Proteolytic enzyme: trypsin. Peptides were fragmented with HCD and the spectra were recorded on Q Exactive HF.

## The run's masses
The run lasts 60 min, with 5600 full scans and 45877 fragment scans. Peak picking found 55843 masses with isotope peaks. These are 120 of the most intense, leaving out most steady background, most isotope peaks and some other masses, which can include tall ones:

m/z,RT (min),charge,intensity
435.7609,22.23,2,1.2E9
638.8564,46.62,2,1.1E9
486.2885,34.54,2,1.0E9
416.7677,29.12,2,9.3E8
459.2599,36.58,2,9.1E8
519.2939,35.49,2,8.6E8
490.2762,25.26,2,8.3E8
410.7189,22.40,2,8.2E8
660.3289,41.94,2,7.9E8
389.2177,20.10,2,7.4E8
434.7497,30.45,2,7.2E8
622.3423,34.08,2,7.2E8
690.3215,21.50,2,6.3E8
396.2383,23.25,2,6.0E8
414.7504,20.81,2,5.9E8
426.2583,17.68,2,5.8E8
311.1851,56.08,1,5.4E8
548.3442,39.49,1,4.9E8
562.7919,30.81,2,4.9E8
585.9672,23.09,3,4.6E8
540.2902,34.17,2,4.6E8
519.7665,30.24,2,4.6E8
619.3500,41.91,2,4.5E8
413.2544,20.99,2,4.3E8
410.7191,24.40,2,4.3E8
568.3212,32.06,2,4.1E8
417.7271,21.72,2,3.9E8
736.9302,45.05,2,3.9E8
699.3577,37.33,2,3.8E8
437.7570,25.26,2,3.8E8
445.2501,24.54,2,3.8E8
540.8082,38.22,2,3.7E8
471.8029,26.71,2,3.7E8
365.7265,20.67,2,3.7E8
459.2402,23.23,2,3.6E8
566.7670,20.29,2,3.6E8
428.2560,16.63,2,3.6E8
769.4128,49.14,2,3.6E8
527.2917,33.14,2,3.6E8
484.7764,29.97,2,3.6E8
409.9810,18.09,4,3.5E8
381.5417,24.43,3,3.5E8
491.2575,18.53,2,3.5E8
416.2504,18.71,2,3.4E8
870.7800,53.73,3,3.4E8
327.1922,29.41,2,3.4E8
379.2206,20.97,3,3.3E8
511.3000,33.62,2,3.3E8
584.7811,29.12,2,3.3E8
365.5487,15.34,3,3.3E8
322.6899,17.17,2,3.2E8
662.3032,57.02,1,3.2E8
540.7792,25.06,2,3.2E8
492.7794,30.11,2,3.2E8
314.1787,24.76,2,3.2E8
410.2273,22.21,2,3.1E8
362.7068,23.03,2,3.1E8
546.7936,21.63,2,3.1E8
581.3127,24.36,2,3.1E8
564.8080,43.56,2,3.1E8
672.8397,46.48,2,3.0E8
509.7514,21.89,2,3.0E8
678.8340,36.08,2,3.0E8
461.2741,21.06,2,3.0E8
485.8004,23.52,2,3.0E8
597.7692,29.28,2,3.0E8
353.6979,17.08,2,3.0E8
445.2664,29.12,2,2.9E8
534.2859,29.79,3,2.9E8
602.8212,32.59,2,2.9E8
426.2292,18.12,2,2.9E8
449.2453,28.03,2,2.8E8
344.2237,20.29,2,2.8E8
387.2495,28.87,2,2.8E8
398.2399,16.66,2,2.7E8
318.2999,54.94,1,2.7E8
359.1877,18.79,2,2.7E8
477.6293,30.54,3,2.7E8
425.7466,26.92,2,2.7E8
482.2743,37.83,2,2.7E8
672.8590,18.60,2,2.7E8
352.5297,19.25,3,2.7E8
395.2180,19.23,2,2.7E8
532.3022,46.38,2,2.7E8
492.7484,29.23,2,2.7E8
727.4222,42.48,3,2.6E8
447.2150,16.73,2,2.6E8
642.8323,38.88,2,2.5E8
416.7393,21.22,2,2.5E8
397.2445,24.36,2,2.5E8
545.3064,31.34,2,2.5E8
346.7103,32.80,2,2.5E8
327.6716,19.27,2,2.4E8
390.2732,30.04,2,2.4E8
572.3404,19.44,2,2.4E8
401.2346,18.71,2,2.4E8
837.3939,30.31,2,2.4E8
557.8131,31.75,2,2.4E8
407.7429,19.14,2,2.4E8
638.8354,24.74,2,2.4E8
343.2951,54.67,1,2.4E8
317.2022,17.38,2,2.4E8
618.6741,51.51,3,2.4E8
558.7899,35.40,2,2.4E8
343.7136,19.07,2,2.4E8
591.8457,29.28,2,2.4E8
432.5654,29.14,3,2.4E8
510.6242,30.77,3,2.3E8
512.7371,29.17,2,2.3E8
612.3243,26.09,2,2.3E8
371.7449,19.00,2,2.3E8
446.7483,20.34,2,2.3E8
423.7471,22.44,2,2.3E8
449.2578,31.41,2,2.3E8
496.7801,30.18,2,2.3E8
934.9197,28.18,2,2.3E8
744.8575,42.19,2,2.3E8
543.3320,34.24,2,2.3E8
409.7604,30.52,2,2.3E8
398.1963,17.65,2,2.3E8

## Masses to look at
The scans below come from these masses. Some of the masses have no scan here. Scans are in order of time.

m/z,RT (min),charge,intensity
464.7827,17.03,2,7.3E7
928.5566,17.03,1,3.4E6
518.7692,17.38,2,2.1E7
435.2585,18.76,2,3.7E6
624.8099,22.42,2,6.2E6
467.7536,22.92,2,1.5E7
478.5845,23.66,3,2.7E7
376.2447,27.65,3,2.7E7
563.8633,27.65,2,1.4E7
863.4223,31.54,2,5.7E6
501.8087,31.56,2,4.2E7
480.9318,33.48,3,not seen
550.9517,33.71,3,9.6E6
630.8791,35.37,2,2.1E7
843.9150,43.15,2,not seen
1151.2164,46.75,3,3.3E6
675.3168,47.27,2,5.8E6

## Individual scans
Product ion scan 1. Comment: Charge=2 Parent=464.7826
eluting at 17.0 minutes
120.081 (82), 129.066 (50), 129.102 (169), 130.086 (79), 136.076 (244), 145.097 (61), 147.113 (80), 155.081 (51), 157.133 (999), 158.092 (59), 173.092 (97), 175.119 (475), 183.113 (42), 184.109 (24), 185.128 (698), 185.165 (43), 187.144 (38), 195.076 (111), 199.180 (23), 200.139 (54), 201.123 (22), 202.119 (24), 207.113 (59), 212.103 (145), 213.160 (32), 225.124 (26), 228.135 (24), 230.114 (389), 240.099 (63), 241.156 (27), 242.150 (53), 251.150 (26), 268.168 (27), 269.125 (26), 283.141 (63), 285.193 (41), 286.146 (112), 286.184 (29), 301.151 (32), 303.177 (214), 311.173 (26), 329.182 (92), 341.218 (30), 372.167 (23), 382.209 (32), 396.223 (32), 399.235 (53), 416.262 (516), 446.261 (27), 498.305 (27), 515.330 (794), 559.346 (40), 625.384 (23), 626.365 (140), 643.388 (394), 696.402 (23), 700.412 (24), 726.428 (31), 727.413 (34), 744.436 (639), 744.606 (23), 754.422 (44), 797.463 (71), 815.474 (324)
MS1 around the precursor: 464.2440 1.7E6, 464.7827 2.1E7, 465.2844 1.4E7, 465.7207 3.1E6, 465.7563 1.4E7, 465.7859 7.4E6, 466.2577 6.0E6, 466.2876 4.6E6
Peak labels: 175.119: y1 +R | 303.177: y2 +Q | 416.262: y3 +I | 515.330: y4 +V | 643.388: y5 +Q | 744.436: y6 +T | 815.474: y7 +A | 185.128: b2 +LA | 158.092: y1-17 | 399.235: y3-17 | 498.305: y4-17 | 626.365: y5-17 | 726.428: y6-18 | 727.413: y6-17 | 797.463: y7-18 | 268.168: b3-18 | 396.223: b4-18 | 157.133: a2 | 145.097: AT-28 internal | 155.081: AT-18 internal | 173.092: AT internal | 185.165: VI-28 internal | 200.139: QV-28 internal | 202.119: TQ-28 internal | 212.103: TQ-18 internal | 213.160: VI internal | 228.135: QV internal | 230.114: TQ internal | 242.150: IQ internal | 283.141: ATQ-18 internal | 301.151: ATQ internal | 311.173: TQV-18 internal | 329.182: TQV internal | 341.218: QVI internal
Candidate: LATQVIQR
Est. probability: 0.99

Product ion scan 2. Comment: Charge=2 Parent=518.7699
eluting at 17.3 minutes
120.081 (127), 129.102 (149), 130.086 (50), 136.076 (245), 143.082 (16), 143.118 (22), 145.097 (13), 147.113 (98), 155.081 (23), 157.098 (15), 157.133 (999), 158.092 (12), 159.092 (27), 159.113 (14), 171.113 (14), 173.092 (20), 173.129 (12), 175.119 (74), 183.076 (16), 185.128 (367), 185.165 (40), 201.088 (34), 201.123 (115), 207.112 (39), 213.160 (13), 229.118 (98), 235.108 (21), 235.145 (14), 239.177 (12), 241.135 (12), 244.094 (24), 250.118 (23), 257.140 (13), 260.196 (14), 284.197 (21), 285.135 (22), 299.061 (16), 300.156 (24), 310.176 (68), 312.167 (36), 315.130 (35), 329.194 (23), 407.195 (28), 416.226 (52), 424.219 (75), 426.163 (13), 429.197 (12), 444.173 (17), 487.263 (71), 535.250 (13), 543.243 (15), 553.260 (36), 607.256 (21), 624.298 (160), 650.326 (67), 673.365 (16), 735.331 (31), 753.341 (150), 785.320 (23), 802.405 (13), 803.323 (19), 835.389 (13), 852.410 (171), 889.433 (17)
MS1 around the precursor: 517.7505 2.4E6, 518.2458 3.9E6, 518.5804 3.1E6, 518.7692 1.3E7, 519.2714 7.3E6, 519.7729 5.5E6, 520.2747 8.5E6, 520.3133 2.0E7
Peak labels: 147.113: y1 +K | 310.176: y2 +Y | 424.219: y3 +N | 553.260: y4 +E | 624.298: y5 +A | 753.341: y6 +E | 852.410: y7 +V | 185.128: b2 +AI | 284.197: b3 +V | 129.102: y1-18 | 130.086: y1-17 | 407.195: y3-17 | 535.250: y4-18 | 735.331: y6-18 | 835.389: y7-17 | 157.133: a2 | 173.092: EA-28 internal | 183.076: EA-18 internal | 185.165: IV-28 internal | 201.088: EA internal | 201.123: VE-28 internal | 213.160: IV internal | 229.118: VE internal | 244.094: EN internal | 300.156: VEA internal | 315.130: AEN internal | 429.197: VEAE internal | 444.173: EAEN internal | 136.076: immonium Y
Candidate: AIVEAENYK
Est. probability: 0.99
Likely co-fragmented peptide: HFDGTTGSVYASPGR (3+, m/z 517.91): 175.119: y1 | 285.135: b2 | 329.194: y3 | 416.226: y4 | 487.263: y5 | 650.326: y6

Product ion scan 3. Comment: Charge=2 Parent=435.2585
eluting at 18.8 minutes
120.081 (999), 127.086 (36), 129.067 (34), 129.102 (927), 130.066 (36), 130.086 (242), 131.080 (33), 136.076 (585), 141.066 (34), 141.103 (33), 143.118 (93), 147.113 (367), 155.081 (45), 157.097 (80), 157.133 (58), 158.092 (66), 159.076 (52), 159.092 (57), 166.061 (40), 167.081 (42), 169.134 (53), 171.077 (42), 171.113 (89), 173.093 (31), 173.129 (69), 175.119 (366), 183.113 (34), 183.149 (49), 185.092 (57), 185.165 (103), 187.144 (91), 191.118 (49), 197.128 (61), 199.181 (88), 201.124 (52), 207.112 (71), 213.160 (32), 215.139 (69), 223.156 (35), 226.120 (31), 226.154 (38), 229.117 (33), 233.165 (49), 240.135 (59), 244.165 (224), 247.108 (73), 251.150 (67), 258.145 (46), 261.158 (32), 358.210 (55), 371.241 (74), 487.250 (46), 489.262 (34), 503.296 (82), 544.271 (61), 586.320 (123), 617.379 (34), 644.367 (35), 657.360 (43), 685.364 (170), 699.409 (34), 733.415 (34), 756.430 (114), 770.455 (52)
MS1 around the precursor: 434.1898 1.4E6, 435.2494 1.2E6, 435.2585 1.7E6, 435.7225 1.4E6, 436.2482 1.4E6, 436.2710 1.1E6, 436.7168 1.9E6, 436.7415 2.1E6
Peak labels: 147.113: y1 +K | 244.165: y2 +P | 358.210: y3 +N | 487.250: y4 +E | 586.320: y5 +V | 699.409: y6 +I | 756.430: y7 +G | 171.113: b2 +LG | 129.102: y1-18 | 130.086: y1-17 | 226.154: y2-18 | 143.118: a2
Candidate: LGIVENPK
Est. probability: 0.98

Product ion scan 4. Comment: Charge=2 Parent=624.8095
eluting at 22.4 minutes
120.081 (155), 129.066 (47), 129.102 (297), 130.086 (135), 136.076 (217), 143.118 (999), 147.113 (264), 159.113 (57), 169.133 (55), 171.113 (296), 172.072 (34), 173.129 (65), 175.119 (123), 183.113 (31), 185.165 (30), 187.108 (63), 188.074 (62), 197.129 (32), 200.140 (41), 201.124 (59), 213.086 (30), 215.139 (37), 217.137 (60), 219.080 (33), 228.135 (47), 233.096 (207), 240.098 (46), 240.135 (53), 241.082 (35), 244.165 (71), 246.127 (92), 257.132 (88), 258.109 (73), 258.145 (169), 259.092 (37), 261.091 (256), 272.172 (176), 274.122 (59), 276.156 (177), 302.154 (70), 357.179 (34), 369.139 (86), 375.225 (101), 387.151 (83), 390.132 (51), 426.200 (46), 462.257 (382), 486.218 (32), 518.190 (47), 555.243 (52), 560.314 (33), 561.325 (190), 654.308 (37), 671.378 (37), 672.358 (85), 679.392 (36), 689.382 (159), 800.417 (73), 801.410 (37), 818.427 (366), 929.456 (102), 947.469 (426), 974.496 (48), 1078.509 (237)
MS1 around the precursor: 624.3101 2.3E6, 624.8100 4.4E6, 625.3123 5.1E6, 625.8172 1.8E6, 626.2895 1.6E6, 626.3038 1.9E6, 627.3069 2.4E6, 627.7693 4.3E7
Peak labels: 147.113: y1 +K | 276.156: y2 +E | 375.225: y3 +V | 462.257: y4 +S | 561.325: y5 +V | 689.382: y6 +Q | 818.427: y7 +E | 947.469: y8 +E | 1078.509: y9 +M | 171.113: b2 +GL | 302.154: b3 +M | 129.102: y1-18 | 130.086: y1-17 | 258.145: y2-18 | 671.378: y6-18 | 672.358: y6-17 | 800.417: y7-18 | 929.456: y8-18 | 143.118: a2 | 159.113: VS-28 internal | 187.108: VS internal | 200.140: QV-28 internal | 228.135: QV internal | 233.096: ME-28 internal | 240.098: EQ-18 internal | 241.082: EE-18 internal | 258.109: EQ internal | 259.092: EE internal | 261.091: ME internal | 357.179: EQV internal | 369.139: EEQ-18 internal | 387.151: EEQ internal | 390.132: MEE internal | 486.218: EEQV internal | 518.190: MEEQ internal
Candidate: GLMEEQVSVEK
Est. probability: 0.99

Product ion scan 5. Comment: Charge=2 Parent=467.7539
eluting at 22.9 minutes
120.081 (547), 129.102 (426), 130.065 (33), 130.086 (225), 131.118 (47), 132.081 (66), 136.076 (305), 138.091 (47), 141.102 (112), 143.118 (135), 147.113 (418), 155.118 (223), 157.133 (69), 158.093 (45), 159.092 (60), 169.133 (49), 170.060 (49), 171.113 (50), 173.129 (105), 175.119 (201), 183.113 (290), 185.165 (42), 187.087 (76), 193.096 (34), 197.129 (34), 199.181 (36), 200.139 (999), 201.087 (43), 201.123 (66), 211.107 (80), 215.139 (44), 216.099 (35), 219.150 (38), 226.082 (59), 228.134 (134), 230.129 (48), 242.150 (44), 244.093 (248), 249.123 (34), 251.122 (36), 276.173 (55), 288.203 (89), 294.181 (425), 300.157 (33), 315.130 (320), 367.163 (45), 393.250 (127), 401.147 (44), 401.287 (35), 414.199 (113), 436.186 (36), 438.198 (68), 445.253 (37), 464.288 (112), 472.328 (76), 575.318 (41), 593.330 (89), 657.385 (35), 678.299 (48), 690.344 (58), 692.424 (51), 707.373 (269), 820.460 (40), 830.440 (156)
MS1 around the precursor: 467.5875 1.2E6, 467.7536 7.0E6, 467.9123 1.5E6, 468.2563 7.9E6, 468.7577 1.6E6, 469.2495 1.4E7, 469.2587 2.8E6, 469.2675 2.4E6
Peak labels: 147.113: y1 +K | 294.181: y2 +F | 393.250: y3 +V | 464.288: y4 +A | 593.330: y5 +E | 707.373: y6 +N | 820.460: y7 +L | 228.134: b2 +NL | 129.102: y1-18 | 130.086: y1-17 | 276.173: y2-18 | 575.318: y5-18 | 690.344: y6-17 | 211.107: b2-17 | 200.139: a2 | 143.118: AV-28 internal | 171.113: AV internal | 201.087: EA internal | 216.099: NE-28 internal | 226.082: NE-18 internal | 244.093: NE internal | 300.157: EAV internal | 315.130: NEA internal | 414.199: NEAV internal | 120.081: immonium F
Candidate: NLNEAVFK
Est. probability: 0.99

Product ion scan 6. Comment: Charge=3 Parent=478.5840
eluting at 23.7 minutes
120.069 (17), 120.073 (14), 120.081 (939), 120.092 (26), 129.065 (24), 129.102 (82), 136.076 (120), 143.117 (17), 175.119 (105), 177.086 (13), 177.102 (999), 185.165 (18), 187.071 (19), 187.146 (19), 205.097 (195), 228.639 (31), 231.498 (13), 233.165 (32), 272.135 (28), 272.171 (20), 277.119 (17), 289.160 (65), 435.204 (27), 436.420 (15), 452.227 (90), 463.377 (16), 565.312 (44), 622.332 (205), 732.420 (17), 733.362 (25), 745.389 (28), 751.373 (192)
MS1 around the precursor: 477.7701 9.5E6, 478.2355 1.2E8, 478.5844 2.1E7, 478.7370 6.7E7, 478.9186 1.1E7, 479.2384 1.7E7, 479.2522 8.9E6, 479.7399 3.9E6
Peak labels: 175.119: y1 +R | 289.160: y2 +N | 452.227: y3 +Y | 565.312: y4 +I | 272.135: y2-17 | 435.204: y3-17 | 120.081: b2-18(2+) | 136.076: immonium Y
Candidate: KQPAVSEEIYNR
Est. probability: 0.85
Alternative assignments: other [0.15]

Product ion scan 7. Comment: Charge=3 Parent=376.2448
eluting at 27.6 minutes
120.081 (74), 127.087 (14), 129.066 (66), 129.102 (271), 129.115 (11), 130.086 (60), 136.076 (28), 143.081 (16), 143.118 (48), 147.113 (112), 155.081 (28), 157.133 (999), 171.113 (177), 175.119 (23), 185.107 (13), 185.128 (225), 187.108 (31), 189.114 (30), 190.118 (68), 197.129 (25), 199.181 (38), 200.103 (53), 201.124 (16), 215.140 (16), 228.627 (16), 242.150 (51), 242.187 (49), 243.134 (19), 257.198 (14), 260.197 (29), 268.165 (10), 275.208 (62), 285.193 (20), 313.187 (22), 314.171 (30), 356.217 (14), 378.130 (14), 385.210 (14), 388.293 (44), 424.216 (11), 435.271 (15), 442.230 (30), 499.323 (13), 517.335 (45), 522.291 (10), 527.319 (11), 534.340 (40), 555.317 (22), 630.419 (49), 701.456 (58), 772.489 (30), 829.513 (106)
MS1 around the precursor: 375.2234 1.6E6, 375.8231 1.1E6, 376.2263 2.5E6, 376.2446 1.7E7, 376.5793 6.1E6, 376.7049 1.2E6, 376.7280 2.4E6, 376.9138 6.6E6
Peak labels: 147.113: y1 +K | 275.208: y2 +K | 388.293: y3 +L | 517.335: y4 +E | 630.419: y5 +L | 701.456: y6 +A | 772.489: y7 +A | 829.513: y8 +G | 185.128: b2 +AI | 129.102: y1-18 | 130.086: y1-17 | 257.198: y2-18 | 499.323: y4-18 | 157.133: a2 | 129.066: GA internal | 143.081: AA internal | 143.118: LG-28 internal | 171.113: LG internal | 200.103: GAA internal | 215.140: LE-28 internal | 242.150: LGA internal | 242.187: LK internal | 243.134: LE internal | 313.187: LGAA internal | 314.171: ALE internal | 356.217: LEL internal | 385.210: AALE internal
Candidate: AILGAALELKK
Est. probability: 0.50
Alternative assignments: AILGAAIELKK [0.50]
I/L variants: identical fragment masses.

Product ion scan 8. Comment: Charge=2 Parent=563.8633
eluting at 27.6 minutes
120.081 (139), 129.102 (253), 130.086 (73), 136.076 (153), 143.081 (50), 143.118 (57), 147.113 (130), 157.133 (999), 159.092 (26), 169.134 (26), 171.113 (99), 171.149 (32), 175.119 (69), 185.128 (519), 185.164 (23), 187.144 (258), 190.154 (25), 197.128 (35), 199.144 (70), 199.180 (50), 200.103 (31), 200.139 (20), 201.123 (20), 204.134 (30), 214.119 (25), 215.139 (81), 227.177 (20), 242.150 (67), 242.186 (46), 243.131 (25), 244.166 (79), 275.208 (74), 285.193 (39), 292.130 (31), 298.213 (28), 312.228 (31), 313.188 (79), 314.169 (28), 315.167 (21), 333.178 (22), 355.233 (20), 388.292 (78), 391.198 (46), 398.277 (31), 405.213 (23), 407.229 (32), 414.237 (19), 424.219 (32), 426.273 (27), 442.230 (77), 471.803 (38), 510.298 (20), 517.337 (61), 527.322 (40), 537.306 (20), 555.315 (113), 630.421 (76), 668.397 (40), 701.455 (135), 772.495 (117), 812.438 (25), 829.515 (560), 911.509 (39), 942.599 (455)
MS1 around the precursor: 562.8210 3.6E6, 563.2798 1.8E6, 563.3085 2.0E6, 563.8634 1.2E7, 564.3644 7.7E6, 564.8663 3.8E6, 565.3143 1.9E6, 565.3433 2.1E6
Peak labels: 147.113: y1 +K | 275.208: y2 +K | 388.292: y3 +L | 517.337: y4 +E | 630.421: y5 +L | 701.455: y6 +A | 772.495: y7 +A | 829.515: y8 +G | 942.599: y9 +L | 471.803: y9(2+) | 185.128: b2 +AI | 298.213: b3 +L | 355.233: b4 +G | 426.273: b5 +A | 129.102: y1-18 | 130.086: y1-17 | 157.133: a2 | 398.277: a5 | 143.081: AA internal | 143.118: LG-28 internal | 171.113: LG internal | 199.180: IL-28 internal | 200.103: GAA internal | 227.177: IL internal | 242.150: LGA internal | 242.186: LK internal | 313.188: LGAA internal | 314.169: ALE internal
Candidate: AILGAALELKK
Est. probability: 0.50
Alternative assignments: AILGAAIELKK [0.50]
I/L variants: identical fragment masses.

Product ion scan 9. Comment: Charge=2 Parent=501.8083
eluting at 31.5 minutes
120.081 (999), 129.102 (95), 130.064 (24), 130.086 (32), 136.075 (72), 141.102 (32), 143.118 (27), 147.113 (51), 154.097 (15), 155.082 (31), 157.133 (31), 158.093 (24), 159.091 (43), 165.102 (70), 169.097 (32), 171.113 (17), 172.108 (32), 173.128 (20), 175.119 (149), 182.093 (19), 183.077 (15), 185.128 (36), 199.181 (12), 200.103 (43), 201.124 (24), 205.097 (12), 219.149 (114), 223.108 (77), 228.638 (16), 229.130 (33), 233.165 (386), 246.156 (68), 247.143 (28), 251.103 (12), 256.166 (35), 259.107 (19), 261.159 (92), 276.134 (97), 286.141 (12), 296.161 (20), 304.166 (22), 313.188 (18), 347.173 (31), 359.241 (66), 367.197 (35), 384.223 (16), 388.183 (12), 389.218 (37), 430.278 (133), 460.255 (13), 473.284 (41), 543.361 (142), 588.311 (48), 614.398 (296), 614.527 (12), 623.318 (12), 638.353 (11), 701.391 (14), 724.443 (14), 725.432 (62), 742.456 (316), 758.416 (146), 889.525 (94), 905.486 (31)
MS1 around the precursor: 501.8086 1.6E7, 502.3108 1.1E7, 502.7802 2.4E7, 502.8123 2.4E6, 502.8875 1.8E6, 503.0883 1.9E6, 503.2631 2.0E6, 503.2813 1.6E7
Peak labels: 175.119: y1 +R | 246.156: y2 +A | 359.241: y3 +I | 430.278: y4 +A | 543.361: y5 +L | 614.398: y6 +A | 742.456: y7 +Q | 889.525: y8 +F | 261.159: b2 +IF | 389.218: b3 +Q | 460.255: b4 +A | 158.093: y1-17 | 229.130: y2-17 | 725.432: y7-17 | 233.165: a2 | 157.133: AL-28 internal | 172.108: QA-28 internal | 185.128: AL internal | 200.103: QA internal | 256.166: ALA internal | 276.134: FQ internal | 313.188: QAL internal | 347.173: FQA internal | 384.223: QALA internal | 120.081: immonium F
Candidate: IFQALAIAR
Est. probability: 0.99

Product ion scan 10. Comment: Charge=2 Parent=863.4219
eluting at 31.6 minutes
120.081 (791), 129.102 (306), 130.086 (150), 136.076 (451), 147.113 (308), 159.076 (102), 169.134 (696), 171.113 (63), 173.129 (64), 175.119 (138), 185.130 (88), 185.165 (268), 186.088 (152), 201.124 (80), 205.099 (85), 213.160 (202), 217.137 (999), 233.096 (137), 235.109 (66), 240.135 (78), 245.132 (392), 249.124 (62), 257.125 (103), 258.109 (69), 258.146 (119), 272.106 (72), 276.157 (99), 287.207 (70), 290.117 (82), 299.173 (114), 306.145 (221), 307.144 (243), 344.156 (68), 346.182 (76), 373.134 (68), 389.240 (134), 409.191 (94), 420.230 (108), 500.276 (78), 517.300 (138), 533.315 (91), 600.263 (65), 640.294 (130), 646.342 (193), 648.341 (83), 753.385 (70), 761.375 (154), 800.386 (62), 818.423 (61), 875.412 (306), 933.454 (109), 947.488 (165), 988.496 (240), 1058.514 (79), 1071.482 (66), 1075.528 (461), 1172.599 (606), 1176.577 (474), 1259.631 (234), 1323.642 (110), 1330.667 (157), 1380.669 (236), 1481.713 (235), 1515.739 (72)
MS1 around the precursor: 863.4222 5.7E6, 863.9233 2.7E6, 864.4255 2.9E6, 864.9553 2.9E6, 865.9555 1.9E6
Peak labels: 147.113: y1 +K | 276.157: y2 +E | 389.240: y3 +L | 517.300: y4 +Q | 646.342: y5 +E | 761.375: y6 +D | 875.412: y7 +N | 988.496: y8 +L | 1075.528: y9 +S | 1176.577: y10 +T | 1323.642: y11 +F | 1380.669: y12 +G | 1481.713: y13 +T | 245.132: b2 +IM | 346.182: b3 +T | 129.102: y1-18 | 130.086: y1-17 | 258.146: y2-18 | 500.276: y4-17 | 217.137: a2 | 159.076: TG internal | 173.129: SL-28 internal | 201.124: SL internal | 205.099: GF internal | 233.096: MT internal | 249.124: FT internal | 258.109: EQ internal | 272.106: MTG-18 internal | 290.117: MTG internal | 306.145: TGF internal | 373.134: DEQ internal | 120.081: immonium F
Candidate: IMTGFTSLNDEQLEK
Est. probability: 0.99

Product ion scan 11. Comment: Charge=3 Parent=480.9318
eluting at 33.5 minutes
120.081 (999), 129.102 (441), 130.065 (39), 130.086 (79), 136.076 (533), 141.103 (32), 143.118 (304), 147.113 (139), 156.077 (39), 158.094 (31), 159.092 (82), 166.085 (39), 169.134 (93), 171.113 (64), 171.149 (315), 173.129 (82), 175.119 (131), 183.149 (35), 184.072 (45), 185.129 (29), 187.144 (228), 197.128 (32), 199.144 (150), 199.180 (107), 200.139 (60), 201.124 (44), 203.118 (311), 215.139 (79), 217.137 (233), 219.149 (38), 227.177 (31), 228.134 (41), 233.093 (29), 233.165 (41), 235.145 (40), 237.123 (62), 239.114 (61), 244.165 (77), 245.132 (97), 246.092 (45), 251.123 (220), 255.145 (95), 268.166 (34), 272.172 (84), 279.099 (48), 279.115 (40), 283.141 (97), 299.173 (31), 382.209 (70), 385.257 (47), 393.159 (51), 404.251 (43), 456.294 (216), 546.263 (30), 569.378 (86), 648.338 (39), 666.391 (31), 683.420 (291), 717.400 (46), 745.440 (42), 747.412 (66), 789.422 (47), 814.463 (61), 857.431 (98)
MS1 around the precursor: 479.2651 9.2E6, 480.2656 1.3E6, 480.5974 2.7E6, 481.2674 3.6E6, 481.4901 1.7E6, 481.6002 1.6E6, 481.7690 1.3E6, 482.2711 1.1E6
Peak labels: 147.113: y1 +K | 404.251: y3 +KE | 745.440: y6 +DII | 199.144: b2 +VV | 129.102: y1-18 | 130.086: y1-17 | 171.149: a2 | 120.081: immonium F | 136.076: immonium Y
Candidate: VVYDAFDIIKEK as its M+1 isotope
Est. probability: 0.40
Alternative assignments: other [0.60]

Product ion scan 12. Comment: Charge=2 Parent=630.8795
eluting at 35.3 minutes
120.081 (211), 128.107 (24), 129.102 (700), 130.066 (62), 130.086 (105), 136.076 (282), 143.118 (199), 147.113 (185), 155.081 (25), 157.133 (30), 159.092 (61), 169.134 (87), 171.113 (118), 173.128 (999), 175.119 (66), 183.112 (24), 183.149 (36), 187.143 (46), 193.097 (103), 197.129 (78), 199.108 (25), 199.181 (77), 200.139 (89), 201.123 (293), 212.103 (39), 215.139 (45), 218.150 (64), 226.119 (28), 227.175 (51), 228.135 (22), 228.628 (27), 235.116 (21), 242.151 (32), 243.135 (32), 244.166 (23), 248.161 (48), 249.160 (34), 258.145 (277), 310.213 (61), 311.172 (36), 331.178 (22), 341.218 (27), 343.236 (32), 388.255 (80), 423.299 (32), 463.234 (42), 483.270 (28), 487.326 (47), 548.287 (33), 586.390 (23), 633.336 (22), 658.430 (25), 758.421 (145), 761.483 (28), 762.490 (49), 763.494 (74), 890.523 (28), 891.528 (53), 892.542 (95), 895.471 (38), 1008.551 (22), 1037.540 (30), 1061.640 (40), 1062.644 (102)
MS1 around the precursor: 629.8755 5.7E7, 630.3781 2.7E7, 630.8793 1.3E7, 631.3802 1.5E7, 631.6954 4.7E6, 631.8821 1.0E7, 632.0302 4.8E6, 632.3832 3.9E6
Peak labels: 147.113: y1 +K | 218.150: y2 +A | 388.255: y4 +GL | 487.326: y5 +V | 586.390: y6 +V | 201.123: b2 +SL | 258.145: b3 +G | 129.102: y1-18 | 130.086: y1-17 | 200.139: y2-18 | 183.112: b2-18 | 173.128: a2 | 242.151: GLA internal | 341.218: VGLA internal
Candidate: SLGLETAVVGLAK as its M+3 isotope
Est. probability: 0.99

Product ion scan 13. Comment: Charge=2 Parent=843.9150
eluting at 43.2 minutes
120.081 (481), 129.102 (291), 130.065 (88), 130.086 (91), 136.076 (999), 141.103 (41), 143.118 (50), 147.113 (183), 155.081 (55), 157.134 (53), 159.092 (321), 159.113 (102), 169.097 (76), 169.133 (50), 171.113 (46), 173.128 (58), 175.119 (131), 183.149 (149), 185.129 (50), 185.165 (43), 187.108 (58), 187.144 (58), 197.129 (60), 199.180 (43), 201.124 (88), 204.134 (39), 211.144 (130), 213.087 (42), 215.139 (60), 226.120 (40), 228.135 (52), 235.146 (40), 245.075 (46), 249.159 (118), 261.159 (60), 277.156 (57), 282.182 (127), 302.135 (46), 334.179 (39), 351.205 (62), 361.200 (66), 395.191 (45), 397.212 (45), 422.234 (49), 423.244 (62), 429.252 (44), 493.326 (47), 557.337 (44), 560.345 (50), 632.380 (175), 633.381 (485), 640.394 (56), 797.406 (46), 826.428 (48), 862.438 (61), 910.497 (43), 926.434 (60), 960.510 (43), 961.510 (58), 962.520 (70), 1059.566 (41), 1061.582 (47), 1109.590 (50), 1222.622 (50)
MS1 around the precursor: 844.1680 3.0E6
Peak labels: 147.113: y1 +K | 797.406: y7 | 910.497: y8 +L | 1109.590: y10 +AQ | 187.108: b2 +SV | 302.135: b3 +D | 129.102: y1-18 | 130.086: y1-17 | 169.097: b2-18 | 159.113: a2 | 120.081: immonium F
Candidate: SVDEFAQLFTDTVSK
Est. probability: 0.90

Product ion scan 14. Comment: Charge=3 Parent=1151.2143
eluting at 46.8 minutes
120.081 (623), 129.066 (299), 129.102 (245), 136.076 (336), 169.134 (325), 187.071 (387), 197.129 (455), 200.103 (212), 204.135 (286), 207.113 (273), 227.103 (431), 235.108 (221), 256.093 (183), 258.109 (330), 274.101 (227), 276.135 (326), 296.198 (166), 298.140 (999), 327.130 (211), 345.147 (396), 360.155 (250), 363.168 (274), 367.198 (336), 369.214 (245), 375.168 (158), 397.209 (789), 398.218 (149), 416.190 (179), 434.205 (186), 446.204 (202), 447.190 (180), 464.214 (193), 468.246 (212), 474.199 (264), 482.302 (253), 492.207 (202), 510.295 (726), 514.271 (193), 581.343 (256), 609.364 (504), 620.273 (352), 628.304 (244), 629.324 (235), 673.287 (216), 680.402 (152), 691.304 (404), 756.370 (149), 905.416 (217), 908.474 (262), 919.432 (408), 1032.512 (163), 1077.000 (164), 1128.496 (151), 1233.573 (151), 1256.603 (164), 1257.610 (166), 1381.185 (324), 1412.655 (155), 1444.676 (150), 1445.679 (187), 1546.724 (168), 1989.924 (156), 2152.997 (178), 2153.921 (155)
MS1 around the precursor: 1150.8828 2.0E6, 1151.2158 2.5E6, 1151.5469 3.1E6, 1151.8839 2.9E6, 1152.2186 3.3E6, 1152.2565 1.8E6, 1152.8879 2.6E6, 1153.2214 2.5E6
Peak labels: none made
Candidate: unassigned

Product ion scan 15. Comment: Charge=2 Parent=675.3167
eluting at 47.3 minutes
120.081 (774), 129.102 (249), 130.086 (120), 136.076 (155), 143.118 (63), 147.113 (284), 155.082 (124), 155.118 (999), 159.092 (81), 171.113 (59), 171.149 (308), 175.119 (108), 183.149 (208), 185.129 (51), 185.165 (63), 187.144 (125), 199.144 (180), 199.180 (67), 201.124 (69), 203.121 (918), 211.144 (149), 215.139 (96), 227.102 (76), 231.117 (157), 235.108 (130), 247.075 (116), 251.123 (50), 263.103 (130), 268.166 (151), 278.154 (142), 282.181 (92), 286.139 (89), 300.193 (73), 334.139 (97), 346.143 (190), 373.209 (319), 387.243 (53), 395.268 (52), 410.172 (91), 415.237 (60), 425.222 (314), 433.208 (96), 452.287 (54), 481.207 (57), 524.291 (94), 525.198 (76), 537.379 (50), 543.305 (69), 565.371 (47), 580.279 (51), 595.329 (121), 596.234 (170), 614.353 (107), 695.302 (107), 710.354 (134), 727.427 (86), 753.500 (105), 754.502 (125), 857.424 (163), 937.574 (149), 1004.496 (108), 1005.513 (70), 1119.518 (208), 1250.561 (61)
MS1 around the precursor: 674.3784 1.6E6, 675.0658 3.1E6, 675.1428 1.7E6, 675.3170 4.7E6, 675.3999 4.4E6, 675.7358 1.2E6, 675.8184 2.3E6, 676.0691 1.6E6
Peak labels: 147.113: y1 +K | 278.154: y2 +M | 425.222: y3 +F | 524.291: y4 +V | 595.329: y5 +A | 710.354: y6 +D | 857.424: y7 +F | 1004.496: y8 +F | 1119.518: y9 +D | 1250.561: y10 +M | 231.117: b2 +VM | 346.143: b3 +D | 129.102: y1-18 | 130.086: y1-17 | 203.121: a2 | 286.139: DAV internal | 334.139: FDA internal | 410.172: DFF internal | 433.208: FDAV internal | 481.207: FFDA internal | 525.198: DFFD internal | 120.081: immonium F
Candidate: VMDFFDAVFMK
Est. probability: 0.99

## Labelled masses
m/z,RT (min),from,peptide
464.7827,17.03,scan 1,LATQVIQR
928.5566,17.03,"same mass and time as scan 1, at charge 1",LATQVIQR
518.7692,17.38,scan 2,AIVEAENYK
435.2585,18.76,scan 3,LGIVENPK
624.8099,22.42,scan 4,GLMEEQVSVEK
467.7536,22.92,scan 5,NLNEAVFK
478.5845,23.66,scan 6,KQPAVSEEIYNR
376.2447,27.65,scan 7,AILGAALELKK (I or L uncertain)
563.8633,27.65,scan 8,AILGAALELKK (I or L uncertain)
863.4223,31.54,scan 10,IMTGFTSLNDEQLEK
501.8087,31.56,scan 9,IFQALAIAR
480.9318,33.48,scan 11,VVYDAFDIIKEK as its M+1 isotope (only a guess)
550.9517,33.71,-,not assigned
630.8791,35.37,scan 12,SLGLETAVVGLAK as its M+3 isotope
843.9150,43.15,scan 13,SVDEFAQLFTDTVSK
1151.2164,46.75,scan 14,not assigned
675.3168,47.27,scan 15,VMDFFDAVFMK